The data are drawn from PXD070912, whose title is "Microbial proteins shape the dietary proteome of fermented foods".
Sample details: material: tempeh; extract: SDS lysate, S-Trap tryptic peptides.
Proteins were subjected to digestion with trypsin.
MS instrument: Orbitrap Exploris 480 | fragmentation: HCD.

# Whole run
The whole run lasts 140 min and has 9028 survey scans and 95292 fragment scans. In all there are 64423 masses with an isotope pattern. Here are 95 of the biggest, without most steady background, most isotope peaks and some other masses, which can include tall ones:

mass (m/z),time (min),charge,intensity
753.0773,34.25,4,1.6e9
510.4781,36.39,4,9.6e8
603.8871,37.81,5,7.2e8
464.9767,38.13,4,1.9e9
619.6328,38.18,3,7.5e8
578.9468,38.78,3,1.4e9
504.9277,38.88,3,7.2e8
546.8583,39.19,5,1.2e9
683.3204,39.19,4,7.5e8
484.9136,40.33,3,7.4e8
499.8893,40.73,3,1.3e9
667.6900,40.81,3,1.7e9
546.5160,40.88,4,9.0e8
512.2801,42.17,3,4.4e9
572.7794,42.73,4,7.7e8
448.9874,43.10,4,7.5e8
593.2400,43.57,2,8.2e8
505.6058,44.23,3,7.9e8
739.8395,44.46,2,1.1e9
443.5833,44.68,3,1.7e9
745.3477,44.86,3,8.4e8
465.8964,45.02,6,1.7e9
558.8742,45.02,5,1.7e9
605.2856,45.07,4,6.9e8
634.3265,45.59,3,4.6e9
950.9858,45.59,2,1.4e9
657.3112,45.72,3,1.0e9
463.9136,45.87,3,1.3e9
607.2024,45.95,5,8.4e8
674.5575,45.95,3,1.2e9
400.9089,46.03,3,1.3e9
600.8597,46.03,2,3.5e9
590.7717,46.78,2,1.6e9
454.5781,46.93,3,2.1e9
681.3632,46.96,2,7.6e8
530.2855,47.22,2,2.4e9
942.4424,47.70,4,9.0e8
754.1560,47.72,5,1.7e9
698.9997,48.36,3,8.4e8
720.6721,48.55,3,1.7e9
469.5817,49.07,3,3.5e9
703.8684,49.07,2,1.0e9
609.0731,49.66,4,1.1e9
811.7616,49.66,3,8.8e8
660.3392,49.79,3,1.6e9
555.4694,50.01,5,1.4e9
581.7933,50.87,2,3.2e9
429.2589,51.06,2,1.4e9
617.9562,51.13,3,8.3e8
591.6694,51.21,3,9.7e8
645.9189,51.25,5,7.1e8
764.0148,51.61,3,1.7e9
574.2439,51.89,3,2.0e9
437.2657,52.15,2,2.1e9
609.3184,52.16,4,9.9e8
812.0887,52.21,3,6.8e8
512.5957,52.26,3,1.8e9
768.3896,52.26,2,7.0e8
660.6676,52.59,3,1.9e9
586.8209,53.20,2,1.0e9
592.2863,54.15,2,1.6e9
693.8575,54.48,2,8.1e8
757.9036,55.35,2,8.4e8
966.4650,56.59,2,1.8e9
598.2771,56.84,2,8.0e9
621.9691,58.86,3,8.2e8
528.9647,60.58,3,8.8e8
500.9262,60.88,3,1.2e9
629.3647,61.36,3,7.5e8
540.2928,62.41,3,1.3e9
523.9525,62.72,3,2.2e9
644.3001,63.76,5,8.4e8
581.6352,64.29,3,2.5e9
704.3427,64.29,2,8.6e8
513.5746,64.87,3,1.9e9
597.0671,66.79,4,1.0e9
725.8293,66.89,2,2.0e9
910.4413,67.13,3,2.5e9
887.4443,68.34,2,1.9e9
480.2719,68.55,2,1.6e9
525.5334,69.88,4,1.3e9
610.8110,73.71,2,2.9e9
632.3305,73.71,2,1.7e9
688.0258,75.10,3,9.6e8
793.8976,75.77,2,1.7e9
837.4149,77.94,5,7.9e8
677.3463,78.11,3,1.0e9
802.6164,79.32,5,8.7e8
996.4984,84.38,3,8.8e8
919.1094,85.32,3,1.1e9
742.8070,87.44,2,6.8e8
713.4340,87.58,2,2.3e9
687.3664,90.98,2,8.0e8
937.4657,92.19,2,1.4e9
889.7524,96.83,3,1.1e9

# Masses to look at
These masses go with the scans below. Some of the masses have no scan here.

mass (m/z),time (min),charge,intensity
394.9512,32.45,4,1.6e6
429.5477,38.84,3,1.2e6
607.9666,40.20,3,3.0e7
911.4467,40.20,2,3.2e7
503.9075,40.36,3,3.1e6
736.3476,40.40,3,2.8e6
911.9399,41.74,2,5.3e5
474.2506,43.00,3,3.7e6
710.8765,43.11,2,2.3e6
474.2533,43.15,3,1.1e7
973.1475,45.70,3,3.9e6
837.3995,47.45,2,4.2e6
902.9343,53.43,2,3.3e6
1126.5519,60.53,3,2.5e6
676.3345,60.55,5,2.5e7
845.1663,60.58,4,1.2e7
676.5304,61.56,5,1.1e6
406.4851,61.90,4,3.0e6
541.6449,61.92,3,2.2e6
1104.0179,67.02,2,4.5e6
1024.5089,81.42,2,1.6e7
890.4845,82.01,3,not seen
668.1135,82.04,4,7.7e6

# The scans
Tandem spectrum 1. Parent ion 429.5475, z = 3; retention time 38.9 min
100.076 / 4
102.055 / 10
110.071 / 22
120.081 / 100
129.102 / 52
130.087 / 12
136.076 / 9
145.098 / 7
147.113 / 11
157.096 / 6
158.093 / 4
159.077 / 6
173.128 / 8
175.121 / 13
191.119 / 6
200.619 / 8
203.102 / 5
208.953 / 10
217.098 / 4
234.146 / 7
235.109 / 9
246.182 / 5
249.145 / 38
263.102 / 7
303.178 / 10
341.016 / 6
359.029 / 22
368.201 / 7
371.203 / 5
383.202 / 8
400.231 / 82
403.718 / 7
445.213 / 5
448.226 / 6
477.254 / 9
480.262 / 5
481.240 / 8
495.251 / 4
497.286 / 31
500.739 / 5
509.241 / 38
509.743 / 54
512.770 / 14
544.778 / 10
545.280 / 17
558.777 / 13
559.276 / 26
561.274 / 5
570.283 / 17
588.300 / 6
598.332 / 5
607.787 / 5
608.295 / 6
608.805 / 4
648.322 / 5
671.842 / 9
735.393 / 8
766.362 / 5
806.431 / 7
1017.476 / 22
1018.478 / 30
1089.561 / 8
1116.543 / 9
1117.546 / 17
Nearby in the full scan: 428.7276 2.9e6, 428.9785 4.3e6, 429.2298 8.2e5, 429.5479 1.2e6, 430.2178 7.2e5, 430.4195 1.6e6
Sequence: FDAFAHQVHSK
ID confidence: 99%
Peak assignments: [(110.07, "imm. H"), (120.08, "imm. F"), (129.10, "y1-H2O+"), (130.09, "y1-NH3+"), (147.11, "y1+"), (234.15, "y2+"), (235.11, "a2+"), (263.10, "b2+"), (368.20, "y6++"), (371.20, "y3+"), (403.72, "y7++"), (477.25, "y8++"), (512.77, "y9++"), (561.27, "y10-H2O++"), (570.28, "y10++"), (598.33, "y5+"), (735.39, "y6+"), (806.43, "y7+")]

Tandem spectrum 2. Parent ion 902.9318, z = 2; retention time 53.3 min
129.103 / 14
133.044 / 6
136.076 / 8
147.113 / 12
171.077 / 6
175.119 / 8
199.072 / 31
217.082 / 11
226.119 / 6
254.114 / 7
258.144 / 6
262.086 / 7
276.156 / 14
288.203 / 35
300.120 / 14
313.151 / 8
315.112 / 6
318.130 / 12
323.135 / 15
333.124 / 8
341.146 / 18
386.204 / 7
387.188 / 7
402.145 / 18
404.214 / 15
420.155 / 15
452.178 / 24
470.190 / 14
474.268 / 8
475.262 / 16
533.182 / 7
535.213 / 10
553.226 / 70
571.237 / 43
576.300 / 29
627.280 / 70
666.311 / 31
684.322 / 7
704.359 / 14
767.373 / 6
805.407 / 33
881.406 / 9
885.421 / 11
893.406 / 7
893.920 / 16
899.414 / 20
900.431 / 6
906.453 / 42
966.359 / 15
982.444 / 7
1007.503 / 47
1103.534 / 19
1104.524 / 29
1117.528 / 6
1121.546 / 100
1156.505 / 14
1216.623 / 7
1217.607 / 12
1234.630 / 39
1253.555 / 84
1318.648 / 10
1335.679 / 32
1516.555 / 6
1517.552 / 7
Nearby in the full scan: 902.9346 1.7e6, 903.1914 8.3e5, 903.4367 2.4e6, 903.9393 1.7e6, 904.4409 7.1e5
Sequence: (-17.03)-QAASETLNTTTQTAQEK
ID confidence: 99%
Peak assignments: [(129.10, "y1-H2O+"), (147.11, "y1+"), (199.07, "internal-SE-H2O"), (217.08, "internal-SE"), (226.12, "a3+"), (254.11, "b3+"), (258.14, "y2-H2O+"), (276.16, "y2+"), (300.12, "internal-SET-H2O"), (313.15, "a4+"), (318.13, "internal-SET"), (323.14, "b4-H2O+"), (341.15, "b4+"), (386.20, "y3-H2O+"), (387.19, "y3-NH3+"), (404.21, "y3+"), (452.18, "b5-H2O+"), (470.19, "b5+"), (553.23, "b6-H2O+"), (571.24, "b6+"), (576.30, "y5+"), (666.31, "b7-H2O+"), (684.32, "b7+"), (704.36, "y6+"), (767.37, "y14-H2O++"), (805.41, "y7+"), (881.41, "b9-H2O+"), (893.92, "p-H2O++"), (899.41, "b9+"), (906.45, "y8+"), (982.44, "b10-H2O+"), (1007.50, "y9+"), (1103.53, "y10-H2O+"), (1104.52, "y10-NH3+"), (1121.55, "y10+"), (1216.62, "y11-H2O+"), (1217.61, "y11-NH3+"), (1234.63, "y11+"), (1318.65, "y12-NH3+"), (1335.68, "y12+")]

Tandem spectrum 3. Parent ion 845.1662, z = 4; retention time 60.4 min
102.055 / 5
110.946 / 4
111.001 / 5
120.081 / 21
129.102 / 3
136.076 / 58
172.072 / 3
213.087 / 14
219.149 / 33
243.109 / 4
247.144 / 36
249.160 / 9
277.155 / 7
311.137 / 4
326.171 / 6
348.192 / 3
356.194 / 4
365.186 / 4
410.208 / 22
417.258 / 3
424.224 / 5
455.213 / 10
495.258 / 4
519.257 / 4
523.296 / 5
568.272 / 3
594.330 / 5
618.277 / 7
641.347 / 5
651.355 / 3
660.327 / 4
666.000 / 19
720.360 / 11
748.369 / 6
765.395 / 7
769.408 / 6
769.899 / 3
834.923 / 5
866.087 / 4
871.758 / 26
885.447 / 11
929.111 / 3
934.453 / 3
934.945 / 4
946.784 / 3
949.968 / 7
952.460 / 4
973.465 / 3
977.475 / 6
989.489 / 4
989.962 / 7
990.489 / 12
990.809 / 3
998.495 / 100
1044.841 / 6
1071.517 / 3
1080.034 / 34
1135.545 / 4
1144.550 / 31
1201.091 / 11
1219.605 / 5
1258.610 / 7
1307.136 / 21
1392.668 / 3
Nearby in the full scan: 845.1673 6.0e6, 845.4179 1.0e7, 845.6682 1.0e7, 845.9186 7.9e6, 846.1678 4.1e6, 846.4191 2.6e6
Sequence: VFYLAGNPDIEYPETMQQQQQQKSHGGRK
ID confidence: 99%
Peak assignments: [(102.06, "imm. E"), (120.08, "imm. F"), (129.10, "y1-H2O+"), (136.08, "imm. Y"), (172.07, "internal-GN"), (213.09, "internal-PD"), (219.15, "a2+"), (243.11, "internal-AGN"), (247.14, "b2+"), (249.16, "internal-YL-CO"), (277.16, "internal-YL"), (326.17, "internal-PDI"), (348.19, "internal-YLA"), (356.19, "internal-LAGN"), (410.21, "b3+"), (417.26, "y4+"), (424.22, "internal-FYL"), (455.21, "internal-PDIE"), (495.26, "internal-FYLA"), (523.30, "b4+"), (594.33, "b5+"), (618.28, "internal-PDIEY"), (641.35, "y6+"), (651.36, "b6+"), (666.00, "y17+++"), (720.36, "y18+++"), (748.37, "b7-NH3+"), (765.40, "b7+"), (769.41, "y13++"), (834.92, "y14++"), (871.76, "y22+++"), (885.45, "y15++"), (949.97, "y16++"), (952.46, "y25+++"), (977.48, "b9+"), (989.49, "y17-H2O++"), (998.50, "y17++"), (1071.52, "y18-NH3++"), (1080.03, "y18++"), (1135.55, "y19-H2O++"), (1144.55, "y19++"), (1201.09, "y20++"), (1219.61, "b11+"), (1258.61, "y21++"), (1307.14, "y22++"), (1392.67, "y24++")]

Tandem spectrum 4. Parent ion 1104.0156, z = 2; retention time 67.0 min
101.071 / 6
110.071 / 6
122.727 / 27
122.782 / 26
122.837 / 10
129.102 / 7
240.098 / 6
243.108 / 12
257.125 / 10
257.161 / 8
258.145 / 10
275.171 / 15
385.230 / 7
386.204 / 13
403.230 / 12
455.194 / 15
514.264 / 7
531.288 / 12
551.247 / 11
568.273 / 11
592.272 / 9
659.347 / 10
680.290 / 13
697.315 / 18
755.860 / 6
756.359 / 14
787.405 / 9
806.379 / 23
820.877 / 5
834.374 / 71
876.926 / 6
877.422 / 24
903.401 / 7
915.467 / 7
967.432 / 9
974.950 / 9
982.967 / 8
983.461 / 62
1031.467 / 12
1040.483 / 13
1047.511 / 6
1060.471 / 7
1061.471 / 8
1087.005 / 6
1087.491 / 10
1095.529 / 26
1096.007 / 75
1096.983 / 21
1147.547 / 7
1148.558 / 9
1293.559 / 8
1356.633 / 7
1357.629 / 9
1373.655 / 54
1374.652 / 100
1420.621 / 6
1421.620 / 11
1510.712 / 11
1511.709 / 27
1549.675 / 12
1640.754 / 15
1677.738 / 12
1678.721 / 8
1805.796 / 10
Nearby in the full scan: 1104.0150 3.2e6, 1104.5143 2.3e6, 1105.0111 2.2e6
Sequence: AGNPDIEHPETMQQQQQQK
ID confidence: 99%
Peak assignments: [(101.07, "a2+"), (110.07, "imm. H"), (129.10, "y1-H2O+"), (243.11, "b3+"), (257.16, "y2-H2O+"), (258.15, "y2-NH3+"), (275.17, "y2+"), (386.20, "y3-NH3+"), (403.23, "y3+"), (455.19, "b5+"), (514.26, "y4-NH3+"), (531.29, "y4+"), (551.25, "b6-NH3+"), (568.27, "b6+"), (592.27, "internal-PDIEH"), (659.35, "y5+"), (680.29, "b7-NH3+"), (697.32, "b7+"), (755.86, "y12++"), (787.41, "y6+"), (806.38, "a8+"), (834.37, "b8+"), (876.93, "y14++"), (915.47, "y7+"), (982.97, "y16++"), (1031.47, "y17-NH3++"), (1060.47, "b10+"), (1061.47, "b10+ isotope"), (1147.55, "y9+"), (1148.56, "y9+ isotope"), (1356.63, "y11-NH3+"), (1357.63, "y11-NH3+ isotope"), (1373.66, "y11+"), (1420.62, "b13+"), (1510.71, "y12+")]

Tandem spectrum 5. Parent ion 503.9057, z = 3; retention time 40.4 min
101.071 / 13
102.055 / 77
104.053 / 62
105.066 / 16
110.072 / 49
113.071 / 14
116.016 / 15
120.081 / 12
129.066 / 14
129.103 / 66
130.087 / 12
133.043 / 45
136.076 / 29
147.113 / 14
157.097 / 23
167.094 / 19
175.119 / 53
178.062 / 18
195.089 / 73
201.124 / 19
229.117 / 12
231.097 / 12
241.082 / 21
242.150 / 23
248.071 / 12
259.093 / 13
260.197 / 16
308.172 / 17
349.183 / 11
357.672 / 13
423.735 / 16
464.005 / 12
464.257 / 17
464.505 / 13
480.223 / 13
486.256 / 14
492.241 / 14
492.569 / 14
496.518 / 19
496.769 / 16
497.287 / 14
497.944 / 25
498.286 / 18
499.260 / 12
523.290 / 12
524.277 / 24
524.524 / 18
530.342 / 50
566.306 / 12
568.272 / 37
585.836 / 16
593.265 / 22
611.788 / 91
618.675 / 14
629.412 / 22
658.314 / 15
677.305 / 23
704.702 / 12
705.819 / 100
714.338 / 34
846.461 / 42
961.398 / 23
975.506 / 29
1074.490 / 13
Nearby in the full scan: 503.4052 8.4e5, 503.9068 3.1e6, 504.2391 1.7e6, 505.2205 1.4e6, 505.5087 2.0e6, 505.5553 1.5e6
Sequence: VGMSC(+57.02)EGC(+57.02)VGAVKR
ID confidence: 99%
Peak assignments: [(102.06, "imm. E"), (104.05, "imm. M"), (129.10, "a2+"), (133.04, "imm. C(cam)"), (157.10, "b2+"), (175.12, "y1+"), (423.74, "y8++"), (530.34, "y5+"), (568.27, "y10++"), (611.79, "y11++"), (629.41, "y6+"), (677.31, "y12++"), (705.82, "y13++"), (846.46, "y8+"), (975.51, "y9+")]

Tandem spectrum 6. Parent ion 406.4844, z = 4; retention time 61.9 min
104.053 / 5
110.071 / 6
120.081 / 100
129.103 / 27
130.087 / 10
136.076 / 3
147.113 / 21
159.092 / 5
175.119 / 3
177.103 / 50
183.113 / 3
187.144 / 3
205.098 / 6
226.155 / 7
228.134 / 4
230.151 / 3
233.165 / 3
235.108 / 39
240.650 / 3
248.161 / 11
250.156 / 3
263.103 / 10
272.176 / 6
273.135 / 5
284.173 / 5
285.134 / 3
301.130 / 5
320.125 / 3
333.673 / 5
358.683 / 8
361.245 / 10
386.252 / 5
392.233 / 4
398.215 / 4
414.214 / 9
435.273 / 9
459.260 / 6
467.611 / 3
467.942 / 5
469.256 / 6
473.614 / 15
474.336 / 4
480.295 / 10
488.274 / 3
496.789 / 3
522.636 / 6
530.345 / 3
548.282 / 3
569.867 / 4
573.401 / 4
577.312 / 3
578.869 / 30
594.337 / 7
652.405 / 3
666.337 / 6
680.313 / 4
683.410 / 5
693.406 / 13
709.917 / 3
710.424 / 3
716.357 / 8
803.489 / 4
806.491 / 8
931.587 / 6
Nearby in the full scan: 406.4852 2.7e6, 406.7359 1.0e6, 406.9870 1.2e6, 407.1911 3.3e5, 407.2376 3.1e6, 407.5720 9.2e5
Sequence: GFDFPKKTEVLLTK
ID confidence: 99%
Peak assignments: [(120.08, "imm. F"), (129.10, "y1-H2O+"), (130.09, "y1-NH3+"), (147.11, "y1+"), (177.10, "a2+"), (205.10, "b2+"), (226.16, "internal-PK"), (230.15, "y2-H2O+"), (235.11, "internal-FD-CO"), (248.16, "y2+"), (263.10, "internal-FD"), (320.13, "b3+"), (361.25, "y3+"), (386.25, "y10+++"), (392.23, "y13++++"), (435.27, "y11+++"), (459.26, "b12+++"), (473.61, "y12+++"), (522.64, "y13+++"), (530.35, "y9++"), (569.87, "y10-H2O++"), (573.40, "y5+"), (578.87, "y10++"), (652.41, "y11++"), (683.41, "internal-PKKTEV"), (709.92, "y12++"), (710.42, "y12++ isotope"), (803.49, "y7+"), (931.59, "y8+")]

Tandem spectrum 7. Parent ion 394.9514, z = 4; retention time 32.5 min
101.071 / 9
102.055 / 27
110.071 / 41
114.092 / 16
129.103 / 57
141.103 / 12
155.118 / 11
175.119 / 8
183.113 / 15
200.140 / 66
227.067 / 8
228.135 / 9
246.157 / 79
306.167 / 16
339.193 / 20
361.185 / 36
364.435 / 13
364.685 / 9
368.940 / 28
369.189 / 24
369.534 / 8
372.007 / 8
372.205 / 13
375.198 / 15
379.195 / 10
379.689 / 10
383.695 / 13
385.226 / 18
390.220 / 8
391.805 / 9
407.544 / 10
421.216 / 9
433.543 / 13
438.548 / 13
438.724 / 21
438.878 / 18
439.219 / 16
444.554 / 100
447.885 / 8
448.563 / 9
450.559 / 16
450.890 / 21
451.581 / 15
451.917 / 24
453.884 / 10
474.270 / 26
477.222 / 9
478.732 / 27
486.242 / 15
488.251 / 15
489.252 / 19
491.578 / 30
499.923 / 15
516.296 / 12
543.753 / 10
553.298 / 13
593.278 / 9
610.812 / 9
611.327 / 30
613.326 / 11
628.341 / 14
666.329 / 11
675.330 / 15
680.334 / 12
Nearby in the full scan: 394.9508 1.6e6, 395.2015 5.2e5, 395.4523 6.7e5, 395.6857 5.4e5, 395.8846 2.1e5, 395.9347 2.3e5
Sequence: NIEDKTHQHIDAR
ID confidence: 99%
Peak assignments: [(101.07, "imm. Q"), (102.06, "imm. E"), (110.07, "imm. H"), (175.12, "y1+"), (200.14, "a2+"), (228.14, "b2+"), (246.16, "y2+"), (306.17, "y5++"), (361.19, "y3+"), (407.54, "y10+++"), (438.72, "y7++"), (444.55, "b11+++"), (450.56, "y11+++"), (450.89, "y11+++ isotope"), (474.27, "y4+"), (488.25, "y12+++"), (489.25, "y8++"), (543.75, "b9-NH3++"), (553.30, "y9++"), (610.81, "y10++"), (611.33, "y5+"), (666.33, "b11++"), (675.33, "y11++")]

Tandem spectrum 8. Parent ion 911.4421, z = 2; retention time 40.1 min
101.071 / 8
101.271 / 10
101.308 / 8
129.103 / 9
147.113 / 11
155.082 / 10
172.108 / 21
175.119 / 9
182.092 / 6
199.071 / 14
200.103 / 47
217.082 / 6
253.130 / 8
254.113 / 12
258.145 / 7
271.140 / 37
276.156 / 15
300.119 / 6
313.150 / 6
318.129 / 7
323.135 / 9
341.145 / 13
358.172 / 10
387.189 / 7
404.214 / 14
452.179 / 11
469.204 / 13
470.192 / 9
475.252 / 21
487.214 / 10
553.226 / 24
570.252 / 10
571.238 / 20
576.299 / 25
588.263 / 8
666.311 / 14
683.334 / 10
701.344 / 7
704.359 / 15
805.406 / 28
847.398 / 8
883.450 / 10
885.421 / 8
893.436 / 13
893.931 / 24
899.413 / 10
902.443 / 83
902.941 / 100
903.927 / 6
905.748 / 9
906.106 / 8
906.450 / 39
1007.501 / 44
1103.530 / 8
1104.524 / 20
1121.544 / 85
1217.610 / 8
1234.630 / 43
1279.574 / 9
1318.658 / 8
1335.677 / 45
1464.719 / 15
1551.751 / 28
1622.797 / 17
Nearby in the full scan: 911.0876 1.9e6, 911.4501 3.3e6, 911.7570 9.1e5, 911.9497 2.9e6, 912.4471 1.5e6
Relative to scan 2, this peptide measures about 17.02 Da heavier. Shared peaks include that scan's y5+, y6+, y7+, y8+, y9+, y10+, y11+ and y12+. Shifted by that mass: that scan's b3+ to 271.14, b4+ to 358.17, b5+ to 487.21, b6+ to 588.26, b7+ to 701.34.
Sequence: QAASETLNTTTQTAQEK
ID confidence: 99%
Peak assignments: [(101.07, "a1+"), (129.10, "y1-H2O+"), (147.11, "y1+"), (172.11, "a2+"), (182.09, "b2-H2O+"), (199.07, "internal-SE-H2O"), (200.10, "b2+"), (217.08, "internal-SE"), (253.13, "b3-H2O+"), (254.11, "b3-NH3+"), (258.15, "y2-H2O+"), (271.14, "b3+"), (276.16, "y2+"), (300.12, "internal-SET-H2O"), (318.13, "internal-SET"), (341.15, "b4-NH3+"), (358.17, "b4+"), (387.19, "y3-NH3+"), (404.21, "y3+"), (469.20, "b5-H2O+"), (470.19, "b5-NH3+"), (475.25, "y4+"), (487.21, "b5+"), (570.25, "b6-H2O+"), (571.24, "b6-NH3+"), (576.30, "y5+"), (588.26, "b6+"), (683.33, "b7-H2O+"), (701.34, "b7+"), (704.36, "y6+"), (805.41, "y7+"), (899.41, "b9-NH3+"), (902.44, "p-H2O++"), (902.94, "p-NH3++"), (906.45, "y8+"), (1007.50, "y9+"), (1103.53, "y10-H2O+"), (1104.52, "y10-NH3+"), (1121.54, "y10+"), (1217.61, "y11-NH3+"), (1234.63, "y11+"), (1318.66, "y12-NH3+"), (1335.68, "y12+"), (1464.72, "y13+"), (1551.75, "y14+"), (1622.80, "y15+")]

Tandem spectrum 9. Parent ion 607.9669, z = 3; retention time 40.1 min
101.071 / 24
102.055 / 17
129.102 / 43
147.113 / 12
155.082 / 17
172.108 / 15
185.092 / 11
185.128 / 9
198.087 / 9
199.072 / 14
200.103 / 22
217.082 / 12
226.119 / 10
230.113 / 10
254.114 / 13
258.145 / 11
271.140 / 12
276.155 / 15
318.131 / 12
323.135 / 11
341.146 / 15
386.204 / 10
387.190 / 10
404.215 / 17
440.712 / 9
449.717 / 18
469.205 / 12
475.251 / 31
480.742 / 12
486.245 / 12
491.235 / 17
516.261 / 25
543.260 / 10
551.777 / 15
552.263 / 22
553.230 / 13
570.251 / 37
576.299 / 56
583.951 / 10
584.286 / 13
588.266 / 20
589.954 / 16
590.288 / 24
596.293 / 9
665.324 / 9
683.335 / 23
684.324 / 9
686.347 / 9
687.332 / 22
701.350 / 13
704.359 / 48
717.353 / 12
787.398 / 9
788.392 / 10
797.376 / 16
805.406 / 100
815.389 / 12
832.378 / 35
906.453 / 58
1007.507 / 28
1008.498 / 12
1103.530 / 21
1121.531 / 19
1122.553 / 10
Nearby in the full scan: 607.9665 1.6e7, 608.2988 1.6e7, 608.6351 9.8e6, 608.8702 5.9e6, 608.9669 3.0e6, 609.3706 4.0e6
Same neutral mass as scan 8, at another charge and at about the same time. The peaks in common include that scan's y2+, y3+, y4+, y5+, y6+, y7+, y8+ and y9+.
Sequence: QAASETLNTTTQTAQEK
ID confidence: 99%
Peak assignments: [(101.07, "a1+"), (102.06, "imm. E"), (129.10, "y1-H2O+"), (147.11, "y1+"), (172.11, "a2+"), (199.07, "internal-SE-H2O"), (200.10, "b2+"), (217.08, "internal-SE"), (230.11, "internal-TQ"), (254.11, "b3-NH3+"), (258.15, "y2-H2O+"), (271.14, "b3+"), (276.16, "y2+"), (318.13, "internal-SET"), (341.15, "b4-NH3+"), (386.20, "y3-H2O+"), (387.19, "y3-NH3+"), (404.22, "y3+"), (469.21, "b5-H2O+"), (475.25, "y4+"), (570.25, "b6-H2O+"), (576.30, "y5+"), (588.27, "b6+"), (683.34, "b7-H2O+"), (684.32, "b7-NH3+"), (686.35, "y6-H2O+"), (687.33, "y6-NH3+"), (701.35, "b7+"), (704.36, "y6+"), (787.40, "y7-H2O+"), (797.38, "b8-H2O+"), (805.41, "y7+"), (815.39, "b8+"), (906.45, "y8+"), (1007.51, "y9+"), (1103.53, "y10-H2O+")]

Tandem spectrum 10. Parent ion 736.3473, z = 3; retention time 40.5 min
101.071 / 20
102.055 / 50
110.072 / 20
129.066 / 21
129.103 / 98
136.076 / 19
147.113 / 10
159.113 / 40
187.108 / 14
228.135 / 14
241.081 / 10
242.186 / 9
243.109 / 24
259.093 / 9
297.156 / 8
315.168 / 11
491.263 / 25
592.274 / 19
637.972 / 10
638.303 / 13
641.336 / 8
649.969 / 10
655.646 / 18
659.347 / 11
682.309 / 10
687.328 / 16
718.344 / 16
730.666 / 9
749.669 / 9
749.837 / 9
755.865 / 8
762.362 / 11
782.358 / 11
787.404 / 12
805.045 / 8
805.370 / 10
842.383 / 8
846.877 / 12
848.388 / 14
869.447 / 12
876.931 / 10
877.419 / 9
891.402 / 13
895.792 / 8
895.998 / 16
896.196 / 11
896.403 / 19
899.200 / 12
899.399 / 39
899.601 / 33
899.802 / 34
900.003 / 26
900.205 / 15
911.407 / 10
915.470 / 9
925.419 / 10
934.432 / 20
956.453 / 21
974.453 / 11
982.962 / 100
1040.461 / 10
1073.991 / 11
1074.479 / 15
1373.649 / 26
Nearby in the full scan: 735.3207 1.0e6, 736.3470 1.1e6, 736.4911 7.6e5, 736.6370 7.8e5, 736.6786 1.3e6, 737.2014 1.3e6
Same neutral mass as scan 4, at another charge, but 27 min earlier. Shared peaks include that scan's b3+, y5+, y6+, y7+, y11+, y12++, y14++ and y16++.
Sequence: AGNPDIEHPETMQQQQQQK
ID confidence: 99%
Peak assignments: [(101.07, "a2+"), (102.06, "imm. E"), (110.07, "imm. H"), (129.07, "b2+"), (129.10, "y1-H2O+"), (147.11, "y1+"), (243.11, "b3+"), (592.27, "internal-PDIEH"), (655.65, "y16+++"), (659.35, "y5+"), (687.33, "y11++"), (730.67, "p-NH3+++"), (755.87, "y12++"), (787.40, "y6+"), (876.93, "y14++"), (915.47, "y7+"), (925.42, "y15-H2O++"), (934.43, "y15++"), (974.45, "y16-NH3++"), (982.96, "y16++"), (1373.65, "y11+")]

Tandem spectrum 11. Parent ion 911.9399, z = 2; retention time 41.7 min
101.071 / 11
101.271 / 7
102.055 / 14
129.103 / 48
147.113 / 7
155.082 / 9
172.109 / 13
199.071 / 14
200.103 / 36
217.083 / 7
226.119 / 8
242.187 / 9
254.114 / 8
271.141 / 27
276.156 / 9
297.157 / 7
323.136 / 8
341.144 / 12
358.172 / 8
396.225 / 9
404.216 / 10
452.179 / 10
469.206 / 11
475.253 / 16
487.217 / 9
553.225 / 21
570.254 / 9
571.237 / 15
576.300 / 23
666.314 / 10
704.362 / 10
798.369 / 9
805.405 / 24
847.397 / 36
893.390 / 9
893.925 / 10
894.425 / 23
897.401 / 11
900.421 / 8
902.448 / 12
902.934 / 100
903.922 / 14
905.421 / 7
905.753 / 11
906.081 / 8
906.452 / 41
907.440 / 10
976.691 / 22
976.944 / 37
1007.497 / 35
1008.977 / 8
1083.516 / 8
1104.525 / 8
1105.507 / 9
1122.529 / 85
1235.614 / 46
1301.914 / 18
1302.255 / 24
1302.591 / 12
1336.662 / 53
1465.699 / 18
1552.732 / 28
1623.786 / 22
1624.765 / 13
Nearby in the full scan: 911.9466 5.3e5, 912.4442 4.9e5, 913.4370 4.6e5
Against scan 9, the neutral mass is about 0.99 Da heavier. Recurring here: that scan's y2+, y3+, y4+, y5+, y6+, y7+, y8+ and y9+.
Sequence: QAASETLN(+0.98)TTTQTAQEK
ID confidence: 99%
Peak assignments: [(101.07, "a1+"), (102.06, "imm. E"), (129.10, "y1-H2O+"), (147.11, "y1+"), (172.11, "a2+"), (199.07, "internal-SE-H2O"), (200.10, "b2+"), (217.08, "internal-SE"), (254.11, "b3-NH3+"), (271.14, "b3+"), (276.16, "y2+"), (341.14, "b4-NH3+"), (358.17, "b4+"), (404.22, "y3+"), (469.21, "b5-H2O+"), (475.25, "y4+"), (487.22, "b5+"), (570.25, "b6-H2O+"), (571.24, "b6-NH3+"), (576.30, "y5+"), (704.36, "y6+"), (798.37, "b8-H2O+"), (805.41, "y7+"), (902.93, "p-H2O++"), (906.45, "y8+"), (1007.50, "y9+"), (1104.53, "y10-H2O+"), (1105.51, "y10-NH3+"), (1122.53, "y10+"), (1235.61, "y11+"), (1336.66, "y12+"), (1465.70, "y13+"), (1552.73, "y14+"), (1623.79, "y15+")]

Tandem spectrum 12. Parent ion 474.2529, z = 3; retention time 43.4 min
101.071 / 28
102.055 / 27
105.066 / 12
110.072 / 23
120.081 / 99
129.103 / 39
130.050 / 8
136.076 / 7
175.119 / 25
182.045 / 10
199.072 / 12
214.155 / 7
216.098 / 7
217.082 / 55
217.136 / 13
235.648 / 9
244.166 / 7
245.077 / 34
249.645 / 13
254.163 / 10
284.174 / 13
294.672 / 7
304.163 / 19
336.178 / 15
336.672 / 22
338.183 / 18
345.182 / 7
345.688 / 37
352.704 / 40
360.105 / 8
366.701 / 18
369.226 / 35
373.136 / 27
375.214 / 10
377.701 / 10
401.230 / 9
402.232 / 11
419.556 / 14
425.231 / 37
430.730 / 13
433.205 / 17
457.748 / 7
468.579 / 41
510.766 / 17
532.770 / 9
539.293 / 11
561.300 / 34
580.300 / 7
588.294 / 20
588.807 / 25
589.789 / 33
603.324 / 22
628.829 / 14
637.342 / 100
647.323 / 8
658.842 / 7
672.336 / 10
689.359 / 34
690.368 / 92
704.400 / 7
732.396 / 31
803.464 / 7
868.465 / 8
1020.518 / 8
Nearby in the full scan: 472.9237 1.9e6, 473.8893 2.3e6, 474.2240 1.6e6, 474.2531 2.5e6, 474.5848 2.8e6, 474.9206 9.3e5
Sequence: FPRPPHQKEER
ID confidence: 99%
Peak assignments: [(101.07, "imm. Q"), (102.06, "imm. E"), (110.07, "imm. H"), (120.08, "imm. F"), (175.12, "y1+"), (217.14, "a2+"), (249.65, "b4++"), (254.16, "internal-PR"), (304.16, "y2+"), (336.18, "y5-H2O++"), (336.67, "y5-NH3++"), (345.18, "y5++"), (366.70, "b6++"), (401.23, "b3+"), (425.23, "y10+++"), (430.73, "b7++"), (433.21, "y3+"), (468.58, "p-NH3+++"), (510.77, "y8++"), (561.30, "y4+"), (580.30, "y9-NH3++"), (628.83, "y10-NH3++"), (637.34, "y10++"), (672.34, "y5-NH3+"), (689.36, "y5+"), (704.40, "a6+"), (732.40, "b6+"), (1020.52, "y8+")]

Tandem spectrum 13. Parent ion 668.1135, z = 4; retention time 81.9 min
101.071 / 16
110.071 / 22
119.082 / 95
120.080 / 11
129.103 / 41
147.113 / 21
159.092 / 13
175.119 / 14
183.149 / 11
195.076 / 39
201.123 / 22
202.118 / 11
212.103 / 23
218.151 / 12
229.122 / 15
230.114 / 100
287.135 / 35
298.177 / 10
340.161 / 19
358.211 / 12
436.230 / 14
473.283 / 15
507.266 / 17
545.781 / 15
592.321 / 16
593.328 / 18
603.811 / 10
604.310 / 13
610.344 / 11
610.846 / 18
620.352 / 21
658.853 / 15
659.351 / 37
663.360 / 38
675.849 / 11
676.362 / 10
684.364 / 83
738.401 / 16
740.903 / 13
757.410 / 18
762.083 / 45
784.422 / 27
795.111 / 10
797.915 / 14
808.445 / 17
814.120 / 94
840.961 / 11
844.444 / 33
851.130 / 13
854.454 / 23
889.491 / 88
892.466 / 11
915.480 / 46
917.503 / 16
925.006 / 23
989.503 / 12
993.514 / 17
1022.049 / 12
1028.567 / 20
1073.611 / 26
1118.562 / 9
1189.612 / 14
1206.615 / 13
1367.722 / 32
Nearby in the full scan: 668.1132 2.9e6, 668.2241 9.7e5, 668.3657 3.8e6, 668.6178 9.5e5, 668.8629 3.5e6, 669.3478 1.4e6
Sequence: TQGVAGLGHAPISLPNQLASHFGLQR
ID confidence: 99%
Peak assignments: [(101.07, "imm. Q"), (110.07, "imm. H"), (120.08, "imm. F"), (175.12, "y1+"), (201.12, "internal-IS"), (202.12, "a2+"), (212.10, "b2-H2O+"), (230.11, "b2+"), (287.14, "b3+"), (298.18, "internal-PIS"), (340.16, "internal-PNQ"), (473.28, "y4+"), (593.33, "y16+++"), (620.35, "y5+"), (675.85, "y12-NH3++"), (684.36, "b8+"), (738.40, "y21+++"), (740.90, "y13++"), (757.41, "y6+"), (762.08, "y22+++"), (784.42, "y14++"), (795.11, "y23+++"), (814.12, "y24+++"), (840.96, "y15++"), (844.44, "y7+"), (889.49, "y16++"), (892.47, "b10+"), (915.48, "y8+"), (925.01, "y17++"), (989.50, "b11+"), (1022.05, "y19++"), (1028.57, "y9+"), (1367.72, "y12+")]

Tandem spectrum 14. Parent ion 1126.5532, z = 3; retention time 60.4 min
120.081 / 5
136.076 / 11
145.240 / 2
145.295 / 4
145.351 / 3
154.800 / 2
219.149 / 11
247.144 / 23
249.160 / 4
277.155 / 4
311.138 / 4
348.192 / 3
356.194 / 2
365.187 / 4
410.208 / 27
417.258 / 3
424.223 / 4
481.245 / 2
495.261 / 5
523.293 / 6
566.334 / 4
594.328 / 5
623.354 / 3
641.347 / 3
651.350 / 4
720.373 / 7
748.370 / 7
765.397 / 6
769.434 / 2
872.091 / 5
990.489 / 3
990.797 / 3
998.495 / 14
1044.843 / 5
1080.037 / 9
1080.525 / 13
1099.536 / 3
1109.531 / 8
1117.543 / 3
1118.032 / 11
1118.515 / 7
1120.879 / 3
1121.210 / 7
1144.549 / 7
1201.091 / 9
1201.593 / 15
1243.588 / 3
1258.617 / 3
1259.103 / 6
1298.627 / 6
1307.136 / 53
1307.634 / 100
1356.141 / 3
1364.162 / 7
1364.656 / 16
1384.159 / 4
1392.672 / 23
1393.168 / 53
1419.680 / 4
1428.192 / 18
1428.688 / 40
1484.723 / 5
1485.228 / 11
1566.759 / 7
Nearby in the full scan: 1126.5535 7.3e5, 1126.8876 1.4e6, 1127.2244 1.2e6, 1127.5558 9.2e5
The same neutral mass as scan 3, in a different charge state and at about the same time. Recurring here: scan 3's y6+, y17++, y18++, y19++, y20++, y21++, y22++ and y24++.
Sequence: VFYLAGNPDIEYPETMQQQQQQKSHGGRK
ID confidence: 99%
Peak assignments: [(120.08, "imm. F"), (136.08, "imm. Y"), (219.15, "a2+"), (247.14, "b2+"), (249.16, "internal-YL-CO"), (277.16, "internal-YL"), (311.14, "internal-FY"), (348.19, "internal-YLA"), (356.19, "internal-LAGN"), (410.21, "b3+"), (417.26, "y4+"), (424.22, "internal-FYL"), (495.26, "internal-FYLA"), (523.29, "b4+"), (566.33, "a5+"), (594.33, "b5+"), (623.35, "a6+"), (641.35, "y6+"), (651.35, "b6+"), (748.37, "b7-NH3+"), (765.40, "b7+"), (769.43, "y7+"), (998.50, "y17++"), (1080.04, "y18++"), (1120.88, "p-NH3+++"), (1121.21, "p-NH3+++ isotope"), (1144.55, "y19++"), (1201.09, "y20++"), (1201.59, "b11-H2O+"), (1258.62, "y21++"), (1298.63, "y22-NH3++"), (1307.14, "y22++"), (1307.63, "y22++ isotope"), (1364.16, "y23++"), (1364.66, "b12-H2O+"), (1384.16, "y24-NH3++"), (1392.67, "y24++"), (1393.17, "y24++ isotope"), (1419.68, "y25-NH3++"), (1428.19, "y25++"), (1428.69, "y25++ isotope"), (1484.72, "y26++"), (1485.23, "y26++ isotope")]

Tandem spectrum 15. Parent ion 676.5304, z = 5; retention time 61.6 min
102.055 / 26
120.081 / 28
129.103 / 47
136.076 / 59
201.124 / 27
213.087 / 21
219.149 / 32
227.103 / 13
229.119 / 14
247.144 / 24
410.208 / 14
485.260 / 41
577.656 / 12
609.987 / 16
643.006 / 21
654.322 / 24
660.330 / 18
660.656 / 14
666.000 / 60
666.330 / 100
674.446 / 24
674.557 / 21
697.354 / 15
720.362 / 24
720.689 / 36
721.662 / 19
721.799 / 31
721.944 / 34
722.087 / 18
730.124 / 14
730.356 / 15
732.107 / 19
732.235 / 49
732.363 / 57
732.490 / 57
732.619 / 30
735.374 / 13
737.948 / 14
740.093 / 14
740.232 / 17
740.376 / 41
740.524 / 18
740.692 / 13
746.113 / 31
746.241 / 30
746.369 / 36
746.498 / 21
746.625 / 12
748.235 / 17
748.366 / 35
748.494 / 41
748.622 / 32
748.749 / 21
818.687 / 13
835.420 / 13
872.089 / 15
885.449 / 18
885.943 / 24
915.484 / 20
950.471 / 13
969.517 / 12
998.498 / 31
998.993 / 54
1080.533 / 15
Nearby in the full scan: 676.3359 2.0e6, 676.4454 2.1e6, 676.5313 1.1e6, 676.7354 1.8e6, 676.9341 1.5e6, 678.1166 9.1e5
Sequence: VFYLAGNPDIEYPETMQQQQ(+0.98)QQKSHGGRK
ID confidence: 15%
Other candidates: VFYLAGNPDIEYPETMQQ(+0.98)QQQQKSHGGRK - 15%; VFYLAGNPDIEYPETMQQQQQ(+0.98)QKSHGGRK - 15%; VFYLAGNPDIEYPETMQQQ(+0.98)QQQKSHGGRK - 15%
Peak assignments (top candidate): [(102.06, "imm. E"), (120.08, "imm. F"), (129.10, "y1-H2O+"), (136.08, "imm. Y"), (219.15, "a2+"), (247.14, "b2+"), (410.21, "b3+"), (666.33, "y17+++"), (697.35, "y12-NH3++"), (720.69, "y18+++"), (748.37, "b7-NH3+"), (835.42, "y14++"), (872.09, "y22+++"), (885.94, "y15++"), (950.47, "y16++"), (998.99, "y17++"), (1080.53, "y18++")]

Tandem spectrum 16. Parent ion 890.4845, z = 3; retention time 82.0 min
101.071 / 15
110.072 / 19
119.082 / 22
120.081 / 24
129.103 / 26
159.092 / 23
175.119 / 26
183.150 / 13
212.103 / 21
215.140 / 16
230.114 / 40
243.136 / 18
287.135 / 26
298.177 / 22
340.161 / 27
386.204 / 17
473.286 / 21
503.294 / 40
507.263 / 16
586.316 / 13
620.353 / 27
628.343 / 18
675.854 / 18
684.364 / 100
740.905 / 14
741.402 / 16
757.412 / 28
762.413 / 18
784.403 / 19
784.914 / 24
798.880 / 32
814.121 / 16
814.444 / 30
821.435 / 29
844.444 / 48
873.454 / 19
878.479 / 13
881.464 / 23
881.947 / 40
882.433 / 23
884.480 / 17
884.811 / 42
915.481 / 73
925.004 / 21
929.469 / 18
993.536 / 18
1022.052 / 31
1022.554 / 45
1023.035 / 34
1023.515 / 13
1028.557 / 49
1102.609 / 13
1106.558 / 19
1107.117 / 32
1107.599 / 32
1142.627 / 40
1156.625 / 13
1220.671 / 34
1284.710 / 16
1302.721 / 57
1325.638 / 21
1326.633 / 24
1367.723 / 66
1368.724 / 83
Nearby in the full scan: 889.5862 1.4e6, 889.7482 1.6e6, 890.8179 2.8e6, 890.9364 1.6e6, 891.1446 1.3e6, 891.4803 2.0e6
Same neutral mass as scan 13, at another charge and at about the same time. The peaks in common include scan 13's y6+, y7+, y8+, y9+, y12+, y13++, y17++ and y19++.
Sequence: TQGVAGLGHAPISLPNQLASHFGLQR
ID confidence: 99%
Peak assignments: [(101.07, "imm. Q"), (110.07, "imm. H"), (120.08, "imm. F"), (175.12, "y1+"), (212.10, "b2-H2O+"), (230.11, "b2+"), (287.14, "b3+"), (298.18, "internal-PIS"), (340.16, "internal-PNQ"), (386.20, "b4+"), (473.29, "y4+"), (586.32, "b13-H2O++"), (620.35, "y5+"), (675.85, "y12-NH3++"), (684.36, "b8+"), (740.91, "y13++"), (741.40, "y13++ isotope"), (757.41, "y6+"), (821.44, "b9+"), (844.44, "y7+"), (884.48, "p-H2O+++"), (884.81, "p-NH3+++"), (915.48, "y8+"), (925.00, "y17++"), (993.54, "y18++"), (1022.05, "y19++"), (1022.55, "y19++ isotope"), (1028.56, "y9+"), (1102.61, "b12+"), (1107.12, "y21++"), (1142.63, "y22++"), (1156.63, "y10+"), (1220.67, "y24++"), (1284.71, "y25++"), (1302.72, "b14+"), (1367.72, "y12+"), (1368.72, "y12+ isotope")]

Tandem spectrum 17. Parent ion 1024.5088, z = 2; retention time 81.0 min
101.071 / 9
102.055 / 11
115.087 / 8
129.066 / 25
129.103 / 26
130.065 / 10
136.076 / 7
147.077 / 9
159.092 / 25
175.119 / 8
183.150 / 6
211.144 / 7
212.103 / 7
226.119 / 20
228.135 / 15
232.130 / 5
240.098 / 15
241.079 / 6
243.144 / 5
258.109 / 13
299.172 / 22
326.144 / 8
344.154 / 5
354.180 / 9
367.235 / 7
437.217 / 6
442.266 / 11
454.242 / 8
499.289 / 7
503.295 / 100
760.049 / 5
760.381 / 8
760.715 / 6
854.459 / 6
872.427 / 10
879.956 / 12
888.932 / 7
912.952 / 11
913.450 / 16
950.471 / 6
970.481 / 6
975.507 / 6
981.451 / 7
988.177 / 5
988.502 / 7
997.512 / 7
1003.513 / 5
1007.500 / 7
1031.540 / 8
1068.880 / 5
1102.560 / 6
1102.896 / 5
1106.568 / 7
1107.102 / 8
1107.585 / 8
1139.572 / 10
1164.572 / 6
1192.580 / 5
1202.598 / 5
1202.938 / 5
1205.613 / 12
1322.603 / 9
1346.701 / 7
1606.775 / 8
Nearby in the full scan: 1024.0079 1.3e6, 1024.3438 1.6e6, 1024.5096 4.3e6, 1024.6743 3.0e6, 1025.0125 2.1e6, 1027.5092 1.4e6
Sequence: QSQVSELKYEGNWGPLVN
ID confidence: 50%
Peak assignments: [(101.07, "a1+"), (102.06, "imm. E"), (136.08, "imm. Y"), (159.09, "imm. W"), (232.13, "y2+"), (326.14, "b3-H2O+"), (344.15, "b3+"), (442.27, "y4+"), (499.29, "y5+"), (1192.58, "b10+"), (1606.78, "b14+")]

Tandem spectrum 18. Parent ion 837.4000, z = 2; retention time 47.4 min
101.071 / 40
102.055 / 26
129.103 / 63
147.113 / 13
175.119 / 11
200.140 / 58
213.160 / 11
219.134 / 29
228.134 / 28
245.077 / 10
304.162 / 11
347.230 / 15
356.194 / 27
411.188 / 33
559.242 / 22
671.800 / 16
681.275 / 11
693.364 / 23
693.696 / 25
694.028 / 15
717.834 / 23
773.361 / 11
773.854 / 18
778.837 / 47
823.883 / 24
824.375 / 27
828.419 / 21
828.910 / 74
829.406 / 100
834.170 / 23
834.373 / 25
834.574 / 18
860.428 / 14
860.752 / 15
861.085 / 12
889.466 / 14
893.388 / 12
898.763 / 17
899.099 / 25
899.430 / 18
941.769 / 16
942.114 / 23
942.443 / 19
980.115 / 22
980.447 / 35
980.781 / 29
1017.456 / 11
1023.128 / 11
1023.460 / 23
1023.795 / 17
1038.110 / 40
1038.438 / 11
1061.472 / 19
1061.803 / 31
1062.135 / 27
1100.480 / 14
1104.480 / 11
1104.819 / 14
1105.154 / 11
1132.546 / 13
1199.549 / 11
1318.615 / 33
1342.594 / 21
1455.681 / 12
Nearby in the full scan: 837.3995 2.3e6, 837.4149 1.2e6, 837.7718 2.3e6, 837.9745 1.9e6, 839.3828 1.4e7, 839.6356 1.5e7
Sequence: NLQGENEGEDKGAIVT
ID confidence: 65%
Peak assignments: [(101.07, "imm. Q"), (102.06, "y1-H2O+"), (200.14, "a2+"), (219.13, "y2+"), (228.13, "b2+"), (356.19, "b3+"), (671.80, "b13++"), (889.47, "y9+"), (1132.55, "y11+"), (1318.62, "y13+"), (1342.59, "b13+"), (1455.68, "b14+")]

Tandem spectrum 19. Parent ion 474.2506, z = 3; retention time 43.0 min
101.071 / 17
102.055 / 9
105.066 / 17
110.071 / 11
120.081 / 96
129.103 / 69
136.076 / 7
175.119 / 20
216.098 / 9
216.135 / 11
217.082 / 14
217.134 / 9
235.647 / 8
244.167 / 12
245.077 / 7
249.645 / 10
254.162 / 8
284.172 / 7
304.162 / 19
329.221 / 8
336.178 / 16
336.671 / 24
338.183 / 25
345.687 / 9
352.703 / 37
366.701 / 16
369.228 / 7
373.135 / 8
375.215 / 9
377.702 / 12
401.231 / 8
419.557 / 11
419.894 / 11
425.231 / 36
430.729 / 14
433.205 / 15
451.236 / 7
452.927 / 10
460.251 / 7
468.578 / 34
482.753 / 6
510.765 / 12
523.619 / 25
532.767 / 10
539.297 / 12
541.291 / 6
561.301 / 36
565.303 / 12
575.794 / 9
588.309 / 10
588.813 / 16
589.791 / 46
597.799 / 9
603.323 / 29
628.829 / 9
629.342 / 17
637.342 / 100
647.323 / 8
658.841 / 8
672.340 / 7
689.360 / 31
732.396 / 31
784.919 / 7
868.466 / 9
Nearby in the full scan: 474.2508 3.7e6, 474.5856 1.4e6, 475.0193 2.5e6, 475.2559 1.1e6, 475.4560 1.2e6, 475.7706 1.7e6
Same precursor as scan 12 and at about the same time. Recurring here: scan 12's y1+, y2+, y3+, y4+, y5+, y8++, y10++ and y10+++.
Sequence: FPRPPHQKEER
ID confidence: 90%
Peak assignments: [(101.07, "imm. Q"), (102.06, "imm. E"), (110.07, "imm. H"), (120.08, "imm. F"), (175.12, "y1+"), (217.13, "a2+"), (249.65, "b4++"), (254.16, "internal-PR"), (304.16, "y2+"), (336.18, "y5-H2O++"), (336.67, "y5-NH3++"), (366.70, "b6++"), (401.23, "b3+"), (425.23, "y10+++"), (430.73, "b7++"), (433.21, "y3+"), (468.58, "p-NH3+++"), (510.77, "y8++"), (561.30, "y4+"), (588.81, "y9++"), (628.83, "y10-NH3++"), (637.34, "y10++"), (672.34, "y5-NH3+"), (689.36, "y5+"), (732.40, "b6+")]

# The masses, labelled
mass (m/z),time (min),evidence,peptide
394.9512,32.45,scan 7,NIEDKTHQHIDAR
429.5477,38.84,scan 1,FDAFAHQVHSK
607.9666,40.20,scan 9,QAASETLNTTTQTAQEK
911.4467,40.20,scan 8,QAASETLNTTTQTAQEK
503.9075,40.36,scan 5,VGMSC(+57.02)EGC(+57.02)VGAVKR
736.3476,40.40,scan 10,AGNPDIEHPETMQQQQQQK
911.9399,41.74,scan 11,QAASETLN(+0.98)TTTQTAQEK
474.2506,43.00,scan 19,FPRPPHQKEER
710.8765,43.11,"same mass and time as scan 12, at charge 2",FPRPPHQKEER
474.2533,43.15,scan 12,FPRPPHQKEER
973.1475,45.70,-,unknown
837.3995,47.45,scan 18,NLQGENEGEDKGAIVT (uncertain)
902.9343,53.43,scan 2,(-17.03)-QAASETLNTTTQTAQEK
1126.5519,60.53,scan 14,VFYLAGNPDIEYPETMQQQQQQKSHGGRK
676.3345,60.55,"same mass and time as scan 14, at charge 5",VFYLAGNPDIEYPETMQQQQQQKSHGGRK
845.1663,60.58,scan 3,VFYLAGNPDIEYPETMQQQQQQKSHGGRK
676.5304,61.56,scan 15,VFYLAGNPDIEYPETMQQQQ(+0.98)QQKSHGGRK (only a guess)
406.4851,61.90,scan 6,GFDFPKKTEVLLTK
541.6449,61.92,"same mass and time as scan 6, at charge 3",GFDFPKKTEVLLTK
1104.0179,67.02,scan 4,AGNPDIEHPETMQQQQQQK
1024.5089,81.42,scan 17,QSQVSELKYEGNWGPLVN (uncertain)
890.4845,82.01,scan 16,TQGVAGLGHAPISLPNQLASHFGLQR
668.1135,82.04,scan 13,TQGVAGLGHAPISLPNQLASHFGLQR